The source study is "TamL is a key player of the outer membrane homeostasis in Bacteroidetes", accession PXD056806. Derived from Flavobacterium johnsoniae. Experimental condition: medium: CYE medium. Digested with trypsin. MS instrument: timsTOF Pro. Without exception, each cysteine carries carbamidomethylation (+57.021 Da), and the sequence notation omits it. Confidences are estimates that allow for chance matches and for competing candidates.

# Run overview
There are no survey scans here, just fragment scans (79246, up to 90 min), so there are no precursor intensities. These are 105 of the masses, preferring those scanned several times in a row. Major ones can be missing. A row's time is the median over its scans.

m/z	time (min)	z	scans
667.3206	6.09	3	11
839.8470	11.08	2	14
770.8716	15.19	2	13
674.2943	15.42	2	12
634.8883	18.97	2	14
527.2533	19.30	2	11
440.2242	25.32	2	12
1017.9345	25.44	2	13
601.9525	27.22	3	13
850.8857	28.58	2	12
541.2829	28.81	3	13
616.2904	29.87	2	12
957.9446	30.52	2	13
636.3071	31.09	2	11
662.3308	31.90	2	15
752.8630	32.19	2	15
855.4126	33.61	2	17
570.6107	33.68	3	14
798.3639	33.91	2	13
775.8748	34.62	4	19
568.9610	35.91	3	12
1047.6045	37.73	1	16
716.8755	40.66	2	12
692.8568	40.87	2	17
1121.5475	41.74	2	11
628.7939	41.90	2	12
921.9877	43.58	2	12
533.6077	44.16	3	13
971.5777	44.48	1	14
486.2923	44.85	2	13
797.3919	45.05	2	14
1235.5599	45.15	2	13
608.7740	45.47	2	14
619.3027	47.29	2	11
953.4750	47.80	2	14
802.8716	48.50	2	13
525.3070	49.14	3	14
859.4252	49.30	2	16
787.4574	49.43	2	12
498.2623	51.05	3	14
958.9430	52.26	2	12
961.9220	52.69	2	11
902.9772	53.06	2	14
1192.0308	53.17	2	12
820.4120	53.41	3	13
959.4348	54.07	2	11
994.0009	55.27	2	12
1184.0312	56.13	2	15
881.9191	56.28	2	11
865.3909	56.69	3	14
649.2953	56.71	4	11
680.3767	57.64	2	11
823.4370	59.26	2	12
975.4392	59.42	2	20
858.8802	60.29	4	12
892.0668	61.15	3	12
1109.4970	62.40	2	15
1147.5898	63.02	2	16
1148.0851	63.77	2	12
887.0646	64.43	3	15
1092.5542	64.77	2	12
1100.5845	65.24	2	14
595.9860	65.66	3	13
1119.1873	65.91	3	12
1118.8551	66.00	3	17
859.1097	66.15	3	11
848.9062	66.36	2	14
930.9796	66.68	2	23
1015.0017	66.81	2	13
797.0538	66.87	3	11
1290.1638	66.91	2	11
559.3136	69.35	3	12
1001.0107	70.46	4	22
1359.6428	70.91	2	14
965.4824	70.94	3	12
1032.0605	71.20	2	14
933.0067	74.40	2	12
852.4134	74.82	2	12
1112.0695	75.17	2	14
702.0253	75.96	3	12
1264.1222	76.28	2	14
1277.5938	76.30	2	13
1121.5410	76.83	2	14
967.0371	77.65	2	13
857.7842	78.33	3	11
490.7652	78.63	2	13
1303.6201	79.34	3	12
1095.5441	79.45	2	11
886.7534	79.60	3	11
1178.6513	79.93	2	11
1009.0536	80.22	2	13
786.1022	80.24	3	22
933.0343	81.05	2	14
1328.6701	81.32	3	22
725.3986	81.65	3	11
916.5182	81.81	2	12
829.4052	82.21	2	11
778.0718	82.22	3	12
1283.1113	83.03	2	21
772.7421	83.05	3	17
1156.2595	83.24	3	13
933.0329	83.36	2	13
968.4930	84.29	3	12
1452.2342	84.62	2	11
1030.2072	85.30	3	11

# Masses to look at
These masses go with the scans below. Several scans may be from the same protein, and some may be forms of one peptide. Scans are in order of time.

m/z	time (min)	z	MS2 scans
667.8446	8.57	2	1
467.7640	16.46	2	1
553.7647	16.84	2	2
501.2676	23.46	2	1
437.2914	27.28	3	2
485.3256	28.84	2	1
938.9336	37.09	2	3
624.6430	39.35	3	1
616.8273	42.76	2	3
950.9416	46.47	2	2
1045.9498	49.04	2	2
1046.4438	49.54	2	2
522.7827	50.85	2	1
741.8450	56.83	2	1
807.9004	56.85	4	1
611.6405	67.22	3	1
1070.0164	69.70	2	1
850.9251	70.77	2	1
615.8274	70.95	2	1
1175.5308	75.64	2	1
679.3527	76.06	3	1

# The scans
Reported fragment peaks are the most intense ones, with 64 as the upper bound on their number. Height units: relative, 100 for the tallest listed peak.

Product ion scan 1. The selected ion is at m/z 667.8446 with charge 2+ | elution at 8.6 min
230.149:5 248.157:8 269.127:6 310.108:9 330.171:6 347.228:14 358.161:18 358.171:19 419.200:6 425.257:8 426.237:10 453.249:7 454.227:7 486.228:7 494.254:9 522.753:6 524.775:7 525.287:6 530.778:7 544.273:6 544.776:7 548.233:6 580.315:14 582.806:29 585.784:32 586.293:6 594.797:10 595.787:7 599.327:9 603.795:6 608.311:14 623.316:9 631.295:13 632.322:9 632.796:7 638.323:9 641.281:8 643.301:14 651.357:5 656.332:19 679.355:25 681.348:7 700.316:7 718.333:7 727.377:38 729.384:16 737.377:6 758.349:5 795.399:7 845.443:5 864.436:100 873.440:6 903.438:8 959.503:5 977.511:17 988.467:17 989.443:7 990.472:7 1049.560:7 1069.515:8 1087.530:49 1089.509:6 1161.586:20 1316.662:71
Proposed peptides: no reliable match

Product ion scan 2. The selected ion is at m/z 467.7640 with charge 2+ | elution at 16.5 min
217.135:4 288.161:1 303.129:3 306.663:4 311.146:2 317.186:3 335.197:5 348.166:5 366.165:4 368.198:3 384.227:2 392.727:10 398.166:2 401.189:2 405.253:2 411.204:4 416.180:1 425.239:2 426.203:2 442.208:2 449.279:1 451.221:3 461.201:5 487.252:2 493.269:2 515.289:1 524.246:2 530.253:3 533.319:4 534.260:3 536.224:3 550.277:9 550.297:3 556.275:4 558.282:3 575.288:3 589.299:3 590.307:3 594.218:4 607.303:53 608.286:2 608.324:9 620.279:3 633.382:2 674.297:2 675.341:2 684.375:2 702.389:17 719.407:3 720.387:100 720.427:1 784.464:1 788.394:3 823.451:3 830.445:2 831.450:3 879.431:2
Proposed peptides:
#1 TILGGSATSK (confidence 0.99)
From: HupE / UreJ protein (SAMN05444388_11151, A0A1M7EVK8)
Assigned peaks: 317.186 (y3-H2O), 335.197 (y3), 493.269 (y5), 550.277 (y6), 589.299 (y7-H2O), 607.303 (y7), 702.389 (y8-H2O), 720.387 (y8)

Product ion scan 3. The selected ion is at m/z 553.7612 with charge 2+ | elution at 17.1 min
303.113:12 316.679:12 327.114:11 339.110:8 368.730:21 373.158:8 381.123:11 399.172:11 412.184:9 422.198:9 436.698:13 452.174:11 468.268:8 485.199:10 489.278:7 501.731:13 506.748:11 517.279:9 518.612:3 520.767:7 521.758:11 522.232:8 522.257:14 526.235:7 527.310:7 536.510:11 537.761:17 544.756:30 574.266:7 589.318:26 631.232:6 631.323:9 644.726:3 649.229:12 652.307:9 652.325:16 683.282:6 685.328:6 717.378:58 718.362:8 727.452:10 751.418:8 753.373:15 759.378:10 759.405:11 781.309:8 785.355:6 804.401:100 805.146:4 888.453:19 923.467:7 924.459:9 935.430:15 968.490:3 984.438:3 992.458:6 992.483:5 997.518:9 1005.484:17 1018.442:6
Proposed peptides:
#1 NGMSGAEIAEK (confidence 0.90)
From: Zinc metallopeptidase (SAMN05444388_11180, A0A1M7EYP1)
Assigned peaks: 303.113 (b3), 544.756 (p-H2O++), 589.318 (y5), 717.378 (y7), 804.401 (y8), 992.483 (y10)

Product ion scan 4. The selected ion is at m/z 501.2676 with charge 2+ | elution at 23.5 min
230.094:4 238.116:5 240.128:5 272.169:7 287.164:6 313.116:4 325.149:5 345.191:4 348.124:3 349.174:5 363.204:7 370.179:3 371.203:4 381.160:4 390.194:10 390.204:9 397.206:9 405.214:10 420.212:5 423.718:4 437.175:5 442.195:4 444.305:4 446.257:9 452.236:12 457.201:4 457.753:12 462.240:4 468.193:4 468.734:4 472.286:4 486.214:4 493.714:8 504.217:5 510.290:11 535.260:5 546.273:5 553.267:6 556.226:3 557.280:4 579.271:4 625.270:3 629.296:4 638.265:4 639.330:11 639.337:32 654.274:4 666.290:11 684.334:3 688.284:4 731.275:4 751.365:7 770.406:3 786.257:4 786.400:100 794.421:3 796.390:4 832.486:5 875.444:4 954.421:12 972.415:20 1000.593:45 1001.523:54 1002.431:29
Proposed peptides:
#1 SKFELYSK (confidence 0.99)
From: Zinc metallopeptidase (SAMN05444388_11180, A0A1M7EYP1)
Assigned peaks: 238.116 (b4-NH3++), 345.191 (b3-H2O), 363.204 (b3), 390.204 (internal-FEL), 397.206 (y3), 405.214 (internal-KFE), 457.753 (y7++), 510.290 (y4), 553.267 (internal-FELY), 639.337 (y5), 751.365 (b6-NH3), 786.400 (y6), 1001.523 (p)

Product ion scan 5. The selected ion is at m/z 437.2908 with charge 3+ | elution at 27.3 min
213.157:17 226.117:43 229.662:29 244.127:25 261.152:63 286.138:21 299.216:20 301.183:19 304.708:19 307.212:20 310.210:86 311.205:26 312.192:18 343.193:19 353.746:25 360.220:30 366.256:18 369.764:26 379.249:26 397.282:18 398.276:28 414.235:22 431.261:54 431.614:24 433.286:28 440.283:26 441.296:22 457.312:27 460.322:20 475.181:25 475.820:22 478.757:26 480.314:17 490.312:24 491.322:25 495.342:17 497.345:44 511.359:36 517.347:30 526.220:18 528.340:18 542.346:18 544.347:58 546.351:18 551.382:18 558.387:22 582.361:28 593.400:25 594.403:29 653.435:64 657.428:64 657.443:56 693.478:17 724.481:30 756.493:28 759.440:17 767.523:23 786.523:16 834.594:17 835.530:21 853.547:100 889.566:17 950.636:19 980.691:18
Proposed peptides:
#1 KVTKPVLLAVNK (confidence 0.99)
From: GTPase Der (der, A5FIR0)
Assigned peaks: 244.127 (y2-NH3), 261.152 (y2), 310.210 (internal-PVL), 311.205 (b3-H2O), 312.192 (b3-NH3), 343.193 (y3-NH3), 360.220 (y3), 397.282 (internal-VLLA), 414.235 (y4-NH3), 431.261 (y4), 431.614 (p-NH3+++), 440.283 (b4-NH3), 457.312 (b4), 475.820 (b9++), 491.322 (y9++), 544.347 (y5), 593.400 (internal-PVLLAV), 653.435 (b6), 657.428 (y6), 756.493 (y7), 853.547 (y8), 950.636 (b9)

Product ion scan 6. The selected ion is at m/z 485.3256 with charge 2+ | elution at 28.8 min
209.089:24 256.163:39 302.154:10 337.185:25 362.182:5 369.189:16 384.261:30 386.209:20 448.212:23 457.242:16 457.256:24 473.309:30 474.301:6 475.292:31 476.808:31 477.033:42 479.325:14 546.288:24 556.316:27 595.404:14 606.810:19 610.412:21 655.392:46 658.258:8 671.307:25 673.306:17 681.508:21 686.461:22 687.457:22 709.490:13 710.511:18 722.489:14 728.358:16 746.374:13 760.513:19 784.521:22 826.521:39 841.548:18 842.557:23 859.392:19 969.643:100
Proposed peptides:
#1 KGVVILVNK (confidence 0.99)
From: GTPase Der (der, A5FIR0)
Assigned peaks: 384.261 (b4), 473.309 (y4), 476.808 (p-NH3++), 479.325 (b5-H2O), 709.490 (b7), 784.521 (y7), 841.548 (y8), 969.643 (p)

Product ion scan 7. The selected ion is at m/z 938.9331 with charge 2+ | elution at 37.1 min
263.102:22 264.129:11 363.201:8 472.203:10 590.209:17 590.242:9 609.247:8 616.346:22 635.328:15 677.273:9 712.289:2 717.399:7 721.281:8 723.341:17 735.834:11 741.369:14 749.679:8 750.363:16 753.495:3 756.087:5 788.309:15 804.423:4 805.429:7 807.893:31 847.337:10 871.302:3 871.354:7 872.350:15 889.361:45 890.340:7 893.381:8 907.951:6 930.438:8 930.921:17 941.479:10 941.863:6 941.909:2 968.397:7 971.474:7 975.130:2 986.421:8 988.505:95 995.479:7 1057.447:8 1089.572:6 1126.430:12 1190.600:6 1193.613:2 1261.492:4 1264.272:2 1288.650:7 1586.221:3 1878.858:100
Proposed peptides:
#1 FDDPDPTTPSSTGPVSTR (confidence 0.99)
From: Starch-binding associating with outer membrane (SAMN05444388_1079, A0A1M5QF66)
Assigned peaks: 263.102 (b2), 363.201 (y3), 590.209 (b5), 616.346 (y6), 635.328 (y13-H2O++), 717.399 (y7), 741.369 (y15-H2O++), 750.363 (y15++), 788.309 (b7), 804.423 (y8), 807.893 (y16++), 871.354 (b8-H2O), 889.361 (b8), 968.397 (b9-H2O), 971.474 (y10-NH3), 986.421 (b9), 988.505 (y10), 1089.572 (y11), 1190.600 (y12)

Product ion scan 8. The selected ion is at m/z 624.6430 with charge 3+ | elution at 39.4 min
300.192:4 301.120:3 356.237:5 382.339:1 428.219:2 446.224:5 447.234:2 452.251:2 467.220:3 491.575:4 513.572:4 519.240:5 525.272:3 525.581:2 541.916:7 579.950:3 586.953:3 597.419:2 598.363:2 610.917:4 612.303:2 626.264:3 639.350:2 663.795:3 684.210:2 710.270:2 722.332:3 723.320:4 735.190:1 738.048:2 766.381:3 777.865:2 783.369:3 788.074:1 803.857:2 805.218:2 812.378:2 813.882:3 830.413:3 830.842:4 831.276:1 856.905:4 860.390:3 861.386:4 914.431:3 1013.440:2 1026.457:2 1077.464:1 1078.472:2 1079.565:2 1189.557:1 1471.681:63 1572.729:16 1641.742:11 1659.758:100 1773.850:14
Proposed peptides:
#1 VISTPGQLTDHYNPSDK (confidence 0.90)
From: Zinc metallopeptidase (SAMN05444388_11180, A0A1M7EYP1)
Assigned peaks: 300.192 (b3), 428.219 (y4-H2O), 446.224 (y4), 612.303 (internal-PGQLTD), 777.865 (y14-H2O++), 860.390 (y7), 1189.557 (y10), 1471.681 (y13), 1572.729 (y14), 1641.742 (y15-H2O), 1659.758 (y15)

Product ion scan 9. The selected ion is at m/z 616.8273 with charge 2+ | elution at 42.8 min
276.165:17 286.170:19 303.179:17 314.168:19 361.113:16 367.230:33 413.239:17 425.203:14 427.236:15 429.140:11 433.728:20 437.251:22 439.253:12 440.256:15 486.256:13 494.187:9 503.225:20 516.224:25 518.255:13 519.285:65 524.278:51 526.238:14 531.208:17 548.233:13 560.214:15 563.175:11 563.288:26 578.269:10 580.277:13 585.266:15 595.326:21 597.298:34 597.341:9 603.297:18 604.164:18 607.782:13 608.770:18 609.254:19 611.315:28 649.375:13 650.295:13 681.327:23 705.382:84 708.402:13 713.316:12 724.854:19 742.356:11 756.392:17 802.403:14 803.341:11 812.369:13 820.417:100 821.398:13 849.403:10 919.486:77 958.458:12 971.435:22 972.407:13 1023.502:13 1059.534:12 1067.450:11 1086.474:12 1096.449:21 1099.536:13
Proposed peptides:
#1 EAIVDSVSGVTR (confidence 0.90)
From: GTPase Der (der, A5FIR0)
Assigned peaks: 276.165 (y2), 286.170 (a3), 314.168 (b3), 413.239 (b4), 519.285 (y5), 597.298 (b6-H2O), 705.382 (y7), 802.403 (y8-H2O), 820.417 (y8), 919.486 (y9)

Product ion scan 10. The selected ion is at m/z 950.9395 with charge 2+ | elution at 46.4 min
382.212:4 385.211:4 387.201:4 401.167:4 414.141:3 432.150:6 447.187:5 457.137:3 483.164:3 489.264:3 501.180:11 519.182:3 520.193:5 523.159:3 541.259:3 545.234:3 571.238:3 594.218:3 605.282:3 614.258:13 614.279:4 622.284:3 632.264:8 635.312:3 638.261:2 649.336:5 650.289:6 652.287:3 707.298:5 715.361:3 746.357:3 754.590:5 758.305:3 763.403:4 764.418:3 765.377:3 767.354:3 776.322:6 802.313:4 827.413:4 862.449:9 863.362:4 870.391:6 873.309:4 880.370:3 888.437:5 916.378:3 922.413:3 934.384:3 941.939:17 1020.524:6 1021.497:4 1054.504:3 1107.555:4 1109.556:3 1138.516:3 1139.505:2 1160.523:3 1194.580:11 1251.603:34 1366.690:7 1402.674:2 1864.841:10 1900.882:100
Proposed peptides:
#1 SCTTSIGSSASVNNNVFR (confidence 0.90)
From: Surface antigen BspA-like (Fjoh_3983, A5FCS8)
Assigned peaks: 432.150 (b4-H2O), 519.182 (b5-H2O), 622.284 (a6), 632.264 (b6-H2O), 649.336 (y5), 650.289 (b6), 707.298 (b7), 746.357 (y6-NH3), 776.322 (b8-H2O), 827.413 (y16++), 862.449 (y7), 863.362 (b9-H2O), 934.384 (b10-H2O), 941.939 (p-H2O++), 1020.524 (y9), 1107.555 (y10), 1138.516 (b12), 1194.580 (y11), 1251.603 (y12), 1900.882 (p)

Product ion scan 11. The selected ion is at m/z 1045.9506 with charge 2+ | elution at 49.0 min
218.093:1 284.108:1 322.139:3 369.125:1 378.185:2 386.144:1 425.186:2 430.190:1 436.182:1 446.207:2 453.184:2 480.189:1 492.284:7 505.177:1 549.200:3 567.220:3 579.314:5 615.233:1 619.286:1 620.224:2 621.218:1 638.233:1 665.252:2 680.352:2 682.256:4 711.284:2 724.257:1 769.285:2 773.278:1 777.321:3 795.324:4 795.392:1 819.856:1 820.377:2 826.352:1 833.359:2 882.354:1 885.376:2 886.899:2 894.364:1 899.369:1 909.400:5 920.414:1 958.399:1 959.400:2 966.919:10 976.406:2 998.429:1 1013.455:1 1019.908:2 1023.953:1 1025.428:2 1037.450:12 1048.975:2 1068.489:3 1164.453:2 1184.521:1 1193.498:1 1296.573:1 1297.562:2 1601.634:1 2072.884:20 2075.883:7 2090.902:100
Proposed peptides:
#1 SAYMNDLNNGTDDTSPTFK (confidence 0.99)
From: Transcriptional regulator, TraR/DksA family (SAMN05444388_109111, A0A1M5S3S5)
Assigned peaks: 322.139 (b3), 425.186 (a4), 453.184 (b4), 480.189 (internal-AYMN), 492.284 (y4), 567.220 (b5), 579.314 (y5), 680.352 (y6), 682.256 (b6), 777.321 (b7-H2O), 795.324 (b7), 795.392 (y7), 819.856 (y15++), 885.376 (y16++), 958.399 (y17-NH3++), 966.919 (y17++), 1037.450 (p-NH3++), 1068.489 (y10), 1164.453 (b11-NH3), 1296.573 (y12), 2090.902 (p)

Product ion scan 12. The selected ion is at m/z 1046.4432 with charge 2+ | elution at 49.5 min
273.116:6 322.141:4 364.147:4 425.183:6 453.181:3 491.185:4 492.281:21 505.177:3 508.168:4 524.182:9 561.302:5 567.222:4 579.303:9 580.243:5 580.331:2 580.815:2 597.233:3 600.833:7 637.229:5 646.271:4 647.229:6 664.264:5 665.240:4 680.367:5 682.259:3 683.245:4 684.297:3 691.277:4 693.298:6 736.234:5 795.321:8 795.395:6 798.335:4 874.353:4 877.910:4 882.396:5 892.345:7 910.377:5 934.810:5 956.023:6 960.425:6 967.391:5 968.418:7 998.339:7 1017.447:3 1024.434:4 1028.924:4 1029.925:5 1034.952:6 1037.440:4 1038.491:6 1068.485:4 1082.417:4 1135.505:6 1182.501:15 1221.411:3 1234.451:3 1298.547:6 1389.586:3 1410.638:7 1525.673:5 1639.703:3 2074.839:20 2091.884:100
Against scan 11, this peptide measures about 0.99 Da heavier. The peaks in common include scan 11's b5, b6, b7, y4, y5, y6, y7 and y10. Moved by the same mass, divided by the ion's charge: that scan's y17++ to 967.391.
Proposed peptides:
#1 SAYMNDLNN(deam)GTDDTSPTFK (confidence 0.65)
#2 SAYMNDLN(deam)NGTDDTSPTFK (confidence 0.35)
From: Transcriptional regulator, TraR/DksA family (SAMN05444388_109111, A0A1M5S3S5)
Assigned peaks for the leading candidate: 322.141 (b3), 425.183 (a4), 453.181 (b4), 492.281 (y4), 524.182 (internal-YMND), 561.302 (y5-H2O), 567.222 (b5), 579.303 (y5), 680.367 (y6), 682.259 (b6), 795.321 (b7), 795.395 (y7), 892.345 (b8-NH3), 967.391 (y17++), 1037.440 (p-H2O++), 1068.485 (y10), 1410.638 (y13), 1525.673 (y14), 1639.703 (y15), 2091.884 (p)

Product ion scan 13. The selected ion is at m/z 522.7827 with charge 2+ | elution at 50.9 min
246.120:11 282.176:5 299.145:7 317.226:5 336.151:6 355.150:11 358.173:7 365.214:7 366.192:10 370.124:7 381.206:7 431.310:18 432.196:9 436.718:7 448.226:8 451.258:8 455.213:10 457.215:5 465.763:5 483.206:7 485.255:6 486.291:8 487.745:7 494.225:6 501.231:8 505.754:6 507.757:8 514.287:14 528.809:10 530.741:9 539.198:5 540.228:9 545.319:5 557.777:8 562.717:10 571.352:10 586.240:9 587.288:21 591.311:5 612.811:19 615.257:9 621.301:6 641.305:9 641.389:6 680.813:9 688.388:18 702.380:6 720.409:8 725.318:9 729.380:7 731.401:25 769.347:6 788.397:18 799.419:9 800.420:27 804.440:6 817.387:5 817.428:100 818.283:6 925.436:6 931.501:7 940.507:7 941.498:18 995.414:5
Proposed peptides:
#1 NLEEEIGIK (confidence 0.95)
From: LysR family transcriptional regulator, hydrogen peroxide-inducible genes activator (SAMN05444388_1125, A0A1M5TQW8)
Assigned peaks: 465.763 (y8++), 615.257 (b5), 688.388 (y6), 799.419 (y7-H2O), 817.428 (y7)

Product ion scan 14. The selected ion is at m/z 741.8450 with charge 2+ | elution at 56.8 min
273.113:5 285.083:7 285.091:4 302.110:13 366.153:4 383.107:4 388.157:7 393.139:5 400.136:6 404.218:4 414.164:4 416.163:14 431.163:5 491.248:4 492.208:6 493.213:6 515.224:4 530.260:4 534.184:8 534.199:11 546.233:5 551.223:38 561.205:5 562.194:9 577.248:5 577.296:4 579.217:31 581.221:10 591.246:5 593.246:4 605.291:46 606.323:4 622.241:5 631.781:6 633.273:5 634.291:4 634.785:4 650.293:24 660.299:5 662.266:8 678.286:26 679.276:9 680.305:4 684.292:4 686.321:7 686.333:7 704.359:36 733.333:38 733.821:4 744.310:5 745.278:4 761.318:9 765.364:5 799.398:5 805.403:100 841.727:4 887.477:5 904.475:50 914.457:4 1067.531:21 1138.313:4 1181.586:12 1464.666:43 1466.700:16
Proposed peptides:
#1 WDLVEKDTM(ox)SSR (confidence 0.60)
From: GTPase Der (der, A5FIR0), if the peptide is right
Assigned peaks: 302.110 (b2), 733.333 (p-NH3++), 1181.586 (y10)

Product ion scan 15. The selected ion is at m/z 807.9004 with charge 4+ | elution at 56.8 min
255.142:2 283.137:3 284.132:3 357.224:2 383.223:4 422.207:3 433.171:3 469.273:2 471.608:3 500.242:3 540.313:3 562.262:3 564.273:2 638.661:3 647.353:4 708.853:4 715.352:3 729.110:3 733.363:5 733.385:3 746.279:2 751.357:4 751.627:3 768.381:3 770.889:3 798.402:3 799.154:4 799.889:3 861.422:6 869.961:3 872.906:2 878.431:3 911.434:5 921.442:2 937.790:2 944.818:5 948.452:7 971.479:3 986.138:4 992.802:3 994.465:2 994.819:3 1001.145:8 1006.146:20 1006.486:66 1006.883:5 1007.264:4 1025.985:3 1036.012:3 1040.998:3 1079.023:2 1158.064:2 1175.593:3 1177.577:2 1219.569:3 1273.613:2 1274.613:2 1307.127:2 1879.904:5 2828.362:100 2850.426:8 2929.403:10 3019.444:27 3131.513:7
Proposed peptides:
#1 VISTPGQLTDHYNPSDKTVNLSEAVYSHR (confidence 0.90)
From: Zinc metallopeptidase (SAMN05444388_11180, A0A1M7EYP1)
Assigned peaks: 283.137 (internal-PGQ), 383.223 (b4-H2O), 422.207 (y7-H2O++), 715.352 (y6-NH3), 861.422 (y7), 948.452 (y8), 1006.146 (y27+++), 1006.486 (y27+++ 13C), 1175.593 (y10), 1273.613 (y22++), 2828.362 (y25), 2929.403 (y26)

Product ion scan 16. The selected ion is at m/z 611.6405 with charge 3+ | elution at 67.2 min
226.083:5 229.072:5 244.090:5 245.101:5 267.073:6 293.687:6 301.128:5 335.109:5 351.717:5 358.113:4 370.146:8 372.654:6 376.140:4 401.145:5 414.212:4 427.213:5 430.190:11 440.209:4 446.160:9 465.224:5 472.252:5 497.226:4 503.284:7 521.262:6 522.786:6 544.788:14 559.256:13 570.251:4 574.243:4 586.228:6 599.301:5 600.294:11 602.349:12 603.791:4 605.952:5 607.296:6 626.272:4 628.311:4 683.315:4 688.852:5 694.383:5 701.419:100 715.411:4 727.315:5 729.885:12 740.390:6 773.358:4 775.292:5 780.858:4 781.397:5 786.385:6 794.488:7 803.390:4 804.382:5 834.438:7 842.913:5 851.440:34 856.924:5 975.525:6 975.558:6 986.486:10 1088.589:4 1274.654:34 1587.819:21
Proposed peptides:
#1 MNEAIWNCLPESLKK (confidence 0.99)
From: LysR family transcriptional regulator, hydrogen peroxide-inducible genes activator (SAMN05444388_1125, A0A1M5TQW8)
Assigned peaks: 293.687 (y5-H2O++), 301.128 (internal-WN), 358.113 (b3-NH3), 414.212 (internal-IWN), 544.788 (y9++), 559.256 (b5), 574.243 (internal-IWNC), 605.952 (p-NH3+++), 694.383 (y11++), 701.419 (y6), 727.315 (b6-H2O), 729.885 (y12++), 842.913 (y14-NH3++), 851.440 (y14++), 1088.589 (y9), 1274.654 (y10), 1587.819 (y13)

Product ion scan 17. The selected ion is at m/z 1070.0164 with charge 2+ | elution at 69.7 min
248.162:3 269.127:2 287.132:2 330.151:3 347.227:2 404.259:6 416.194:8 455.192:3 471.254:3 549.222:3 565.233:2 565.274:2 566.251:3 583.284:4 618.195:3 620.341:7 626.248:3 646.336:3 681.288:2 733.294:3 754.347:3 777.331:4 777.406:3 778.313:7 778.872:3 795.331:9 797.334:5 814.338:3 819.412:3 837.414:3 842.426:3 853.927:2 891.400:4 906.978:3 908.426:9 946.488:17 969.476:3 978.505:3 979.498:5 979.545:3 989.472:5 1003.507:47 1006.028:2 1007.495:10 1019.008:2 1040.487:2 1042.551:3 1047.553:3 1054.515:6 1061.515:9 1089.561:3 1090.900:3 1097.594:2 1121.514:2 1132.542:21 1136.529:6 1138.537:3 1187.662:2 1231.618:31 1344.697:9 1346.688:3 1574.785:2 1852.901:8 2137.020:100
Proposed peptides:
#1 NATFMTEIVEGPETTNGVTK (confidence 0.90)
From: Starch-binding associating with outer membrane (SAMN05444388_1079, A0A1M5QF66)
Assigned peaks: 248.162 (y2), 269.127 (b3-H2O), 287.132 (b3), 347.227 (y3), 416.194 (b4-H2O), 565.233 (b5), 777.331 (b7-H2O), 778.313 (b7-NH3), 795.331 (b7), 891.400 (b8-NH3), 908.426 (b8), 946.488 (y9), 979.498 (a9), 989.472 (b9-H2O), 1003.507 (y10), 1007.495 (b9), 1061.515 (p-NH3++), 1132.542 (y11), 1136.529 (b10), 1231.618 (y12), 1344.697 (y13), 1574.785 (y15), 1852.901 (y17)

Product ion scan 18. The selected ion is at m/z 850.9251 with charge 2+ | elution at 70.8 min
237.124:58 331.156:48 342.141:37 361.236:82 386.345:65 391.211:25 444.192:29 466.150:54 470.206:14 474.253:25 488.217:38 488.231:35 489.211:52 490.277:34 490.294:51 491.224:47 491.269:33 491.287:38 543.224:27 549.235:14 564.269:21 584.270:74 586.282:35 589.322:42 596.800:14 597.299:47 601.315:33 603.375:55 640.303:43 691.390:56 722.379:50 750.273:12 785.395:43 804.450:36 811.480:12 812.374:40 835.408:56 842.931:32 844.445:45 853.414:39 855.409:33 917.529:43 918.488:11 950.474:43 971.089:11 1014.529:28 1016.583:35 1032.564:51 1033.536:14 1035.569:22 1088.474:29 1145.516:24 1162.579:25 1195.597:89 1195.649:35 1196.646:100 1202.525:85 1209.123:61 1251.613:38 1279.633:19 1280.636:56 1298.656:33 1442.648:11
Proposed peptides:
#1 EQFTYDINSIETLK (confidence 0.99)
From: LysR family transcriptional regulator, hydrogen peroxide-inducible genes activator (SAMN05444388_1125, A0A1M5TQW8)
Assigned peaks: 488.217 (b4-H2O), 490.294 (y4), 589.322 (y10-H2O++), 603.375 (y5), 722.379 (y12++), 804.450 (y7), 917.529 (y8), 1014.529 (y9-H2O), 1032.564 (y9), 1195.649 (y10), 1279.633 (y11-NH3)

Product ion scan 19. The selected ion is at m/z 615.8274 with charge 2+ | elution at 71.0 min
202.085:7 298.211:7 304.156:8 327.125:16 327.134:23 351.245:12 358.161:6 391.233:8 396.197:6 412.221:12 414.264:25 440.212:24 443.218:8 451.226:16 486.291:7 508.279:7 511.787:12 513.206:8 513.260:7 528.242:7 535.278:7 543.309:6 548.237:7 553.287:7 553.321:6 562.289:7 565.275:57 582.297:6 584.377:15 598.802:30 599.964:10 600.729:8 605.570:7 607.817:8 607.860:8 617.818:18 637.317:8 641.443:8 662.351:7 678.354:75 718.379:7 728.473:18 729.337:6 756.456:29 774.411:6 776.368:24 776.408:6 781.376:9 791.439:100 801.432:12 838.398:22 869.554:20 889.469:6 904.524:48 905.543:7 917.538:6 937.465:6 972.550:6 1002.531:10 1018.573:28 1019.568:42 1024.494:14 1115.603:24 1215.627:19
Proposed peptides:
#1 DPNIILNFER (confidence 0.99)
From: Copper resistance protein CopD (Fjoh_4061, A5FCK7)
Assigned peaks: 304.156 (y2), 327.134 (b3), 440.212 (b4), 451.226 (y3), 535.278 (b5-H2O), 548.237 (y4-NH3), 553.287 (b5), 565.275 (y4), 678.354 (y5), 774.411 (y6-NH3), 791.439 (y6), 904.524 (y7), 1018.573 (y8), 1115.603 (y9)

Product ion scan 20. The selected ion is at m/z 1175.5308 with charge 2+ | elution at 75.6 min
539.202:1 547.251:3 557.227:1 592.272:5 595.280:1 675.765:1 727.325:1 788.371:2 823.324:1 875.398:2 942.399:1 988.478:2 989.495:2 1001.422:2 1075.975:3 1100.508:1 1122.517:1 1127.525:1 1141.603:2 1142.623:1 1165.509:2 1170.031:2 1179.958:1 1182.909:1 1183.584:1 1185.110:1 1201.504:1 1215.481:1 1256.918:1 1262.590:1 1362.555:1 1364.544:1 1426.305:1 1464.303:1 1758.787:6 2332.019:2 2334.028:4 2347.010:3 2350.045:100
Proposed peptides:
#1 SIYGGNPWLFESGTDMYAEGR (confidence 0.90)
From: Starch-binding associating with outer membrane (SAMN05444388_1079, A0A1M5QF66)
Assigned peaks: 592.272 (b6), 595.280 (y5), 823.324 (y7-H2O), 875.398 (b8), 942.399 (y8), 988.478 (b9), 1215.481 (y11), 1362.555 (y12), 1758.787 (y15), 2350.045 (p)

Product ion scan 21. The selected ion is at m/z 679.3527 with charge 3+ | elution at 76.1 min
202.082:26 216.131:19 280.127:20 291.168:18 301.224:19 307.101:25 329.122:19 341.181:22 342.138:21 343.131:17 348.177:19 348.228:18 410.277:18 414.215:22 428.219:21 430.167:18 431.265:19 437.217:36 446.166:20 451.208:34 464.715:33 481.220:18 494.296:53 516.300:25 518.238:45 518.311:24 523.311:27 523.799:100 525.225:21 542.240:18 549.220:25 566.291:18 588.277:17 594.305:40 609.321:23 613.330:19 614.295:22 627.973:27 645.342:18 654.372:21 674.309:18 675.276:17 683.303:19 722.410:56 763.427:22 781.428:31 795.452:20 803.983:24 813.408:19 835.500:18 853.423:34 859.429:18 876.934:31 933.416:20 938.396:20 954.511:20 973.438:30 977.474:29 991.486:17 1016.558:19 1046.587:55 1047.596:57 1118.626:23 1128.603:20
Proposed peptides: unknown

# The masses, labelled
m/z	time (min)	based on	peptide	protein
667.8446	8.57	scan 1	no label	-
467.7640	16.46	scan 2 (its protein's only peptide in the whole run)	TILGGSATSK	HupE / UreJ protein (A0A1M7EVK8) (rests on one peptide)
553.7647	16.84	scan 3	NGMSGAEIAEK	Zinc metallopeptidase (A0A1M7EYP1)
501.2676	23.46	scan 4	SKFELYSK	Zinc metallopeptidase (A0A1M7EYP1)
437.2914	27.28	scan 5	KVTKPVLLAVNK	der
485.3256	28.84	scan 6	KGVVILVNK	der
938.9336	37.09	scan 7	FDDPDPTTPSSTGPVSTR	Starch-binding associating with outer membrane (A0A1M5QF66)
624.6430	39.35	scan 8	VISTPGQLTDHYNPSDK	Zinc metallopeptidase (A0A1M7EYP1)
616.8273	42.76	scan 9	EAIVDSVSGVTR	der
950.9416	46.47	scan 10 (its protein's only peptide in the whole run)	SCTTSIGSSASVNNNVFR	Surface antigen BspA-like (A5FCS8) (rests on one peptide)
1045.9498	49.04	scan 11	SAYMNDLNNGTDDTSPTFK	Transcriptional regulator, TraR/DksA family (A0A1M5S3S5)
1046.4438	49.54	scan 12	SAYMNDLNN(deam)GTDDTSPTFK (site uncertain)	Transcriptional regulator, TraR/DksA family (A0A1M5S3S5)
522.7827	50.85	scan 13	NLEEEIGIK	LysR family transcriptional regulator, hydrogen peroxide-inducible genes activator (A0A1M5TQW8)
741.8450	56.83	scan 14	WDLVEKDTM(ox)SSR (uncertain)	der, if the peptide is right
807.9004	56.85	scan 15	VISTPGQLTDHYNPSDKTVNLSEAVYSHR	Zinc metallopeptidase (A0A1M7EYP1)
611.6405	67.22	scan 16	MNEAIWNCLPESLKK	LysR family transcriptional regulator, hydrogen peroxide-inducible genes activator (A0A1M5TQW8)
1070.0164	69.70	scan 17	NATFMTEIVEGPETTNGVTK	Starch-binding associating with outer membrane (A0A1M5QF66)
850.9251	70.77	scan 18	EQFTYDINSIETLK	LysR family transcriptional regulator, hydrogen peroxide-inducible genes activator (A0A1M5TQW8)
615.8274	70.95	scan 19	DPNIILNFER	Copper resistance protein CopD (A5FCK7)
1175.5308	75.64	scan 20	SIYGGNPWLFESGTDMYAEGR	Starch-binding associating with outer membrane (A0A1M5QF66)
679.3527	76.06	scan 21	no label	-

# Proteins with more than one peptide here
- Scans 3, 4, 8 and 15: 4 peptides of Zinc metallopeptidase (SAMN05444388_11180, A0A1M7EYP1). These scans cover residues 25-32, 37-47 and 59-87 of its 227 residues.
- Scans 5, 6 and 9: 3 peptides of GTPase Der (der, A5FIR0). These scans cover residues 28-39, 110-121 and 289-297 of its 437 residues. Scan 14 may belong here too.
- Scans 7, 17 and 20: 3 peptides of Starch-binding associating with outer membrane (SAMN05444388_1079, A0A1M5QF66). These scans cover residues 49-69, 315-334 and 409-426 of its 551 residues.
- Scans 13, 16 and 18: 3 peptides of LysR family transcriptional regulator, hydrogen peroxide-inducible genes activator (SAMN05444388_1125, A0A1M5TQW8). These scans cover residues 38-46, 218-231 and 286-300 of its 323 residues.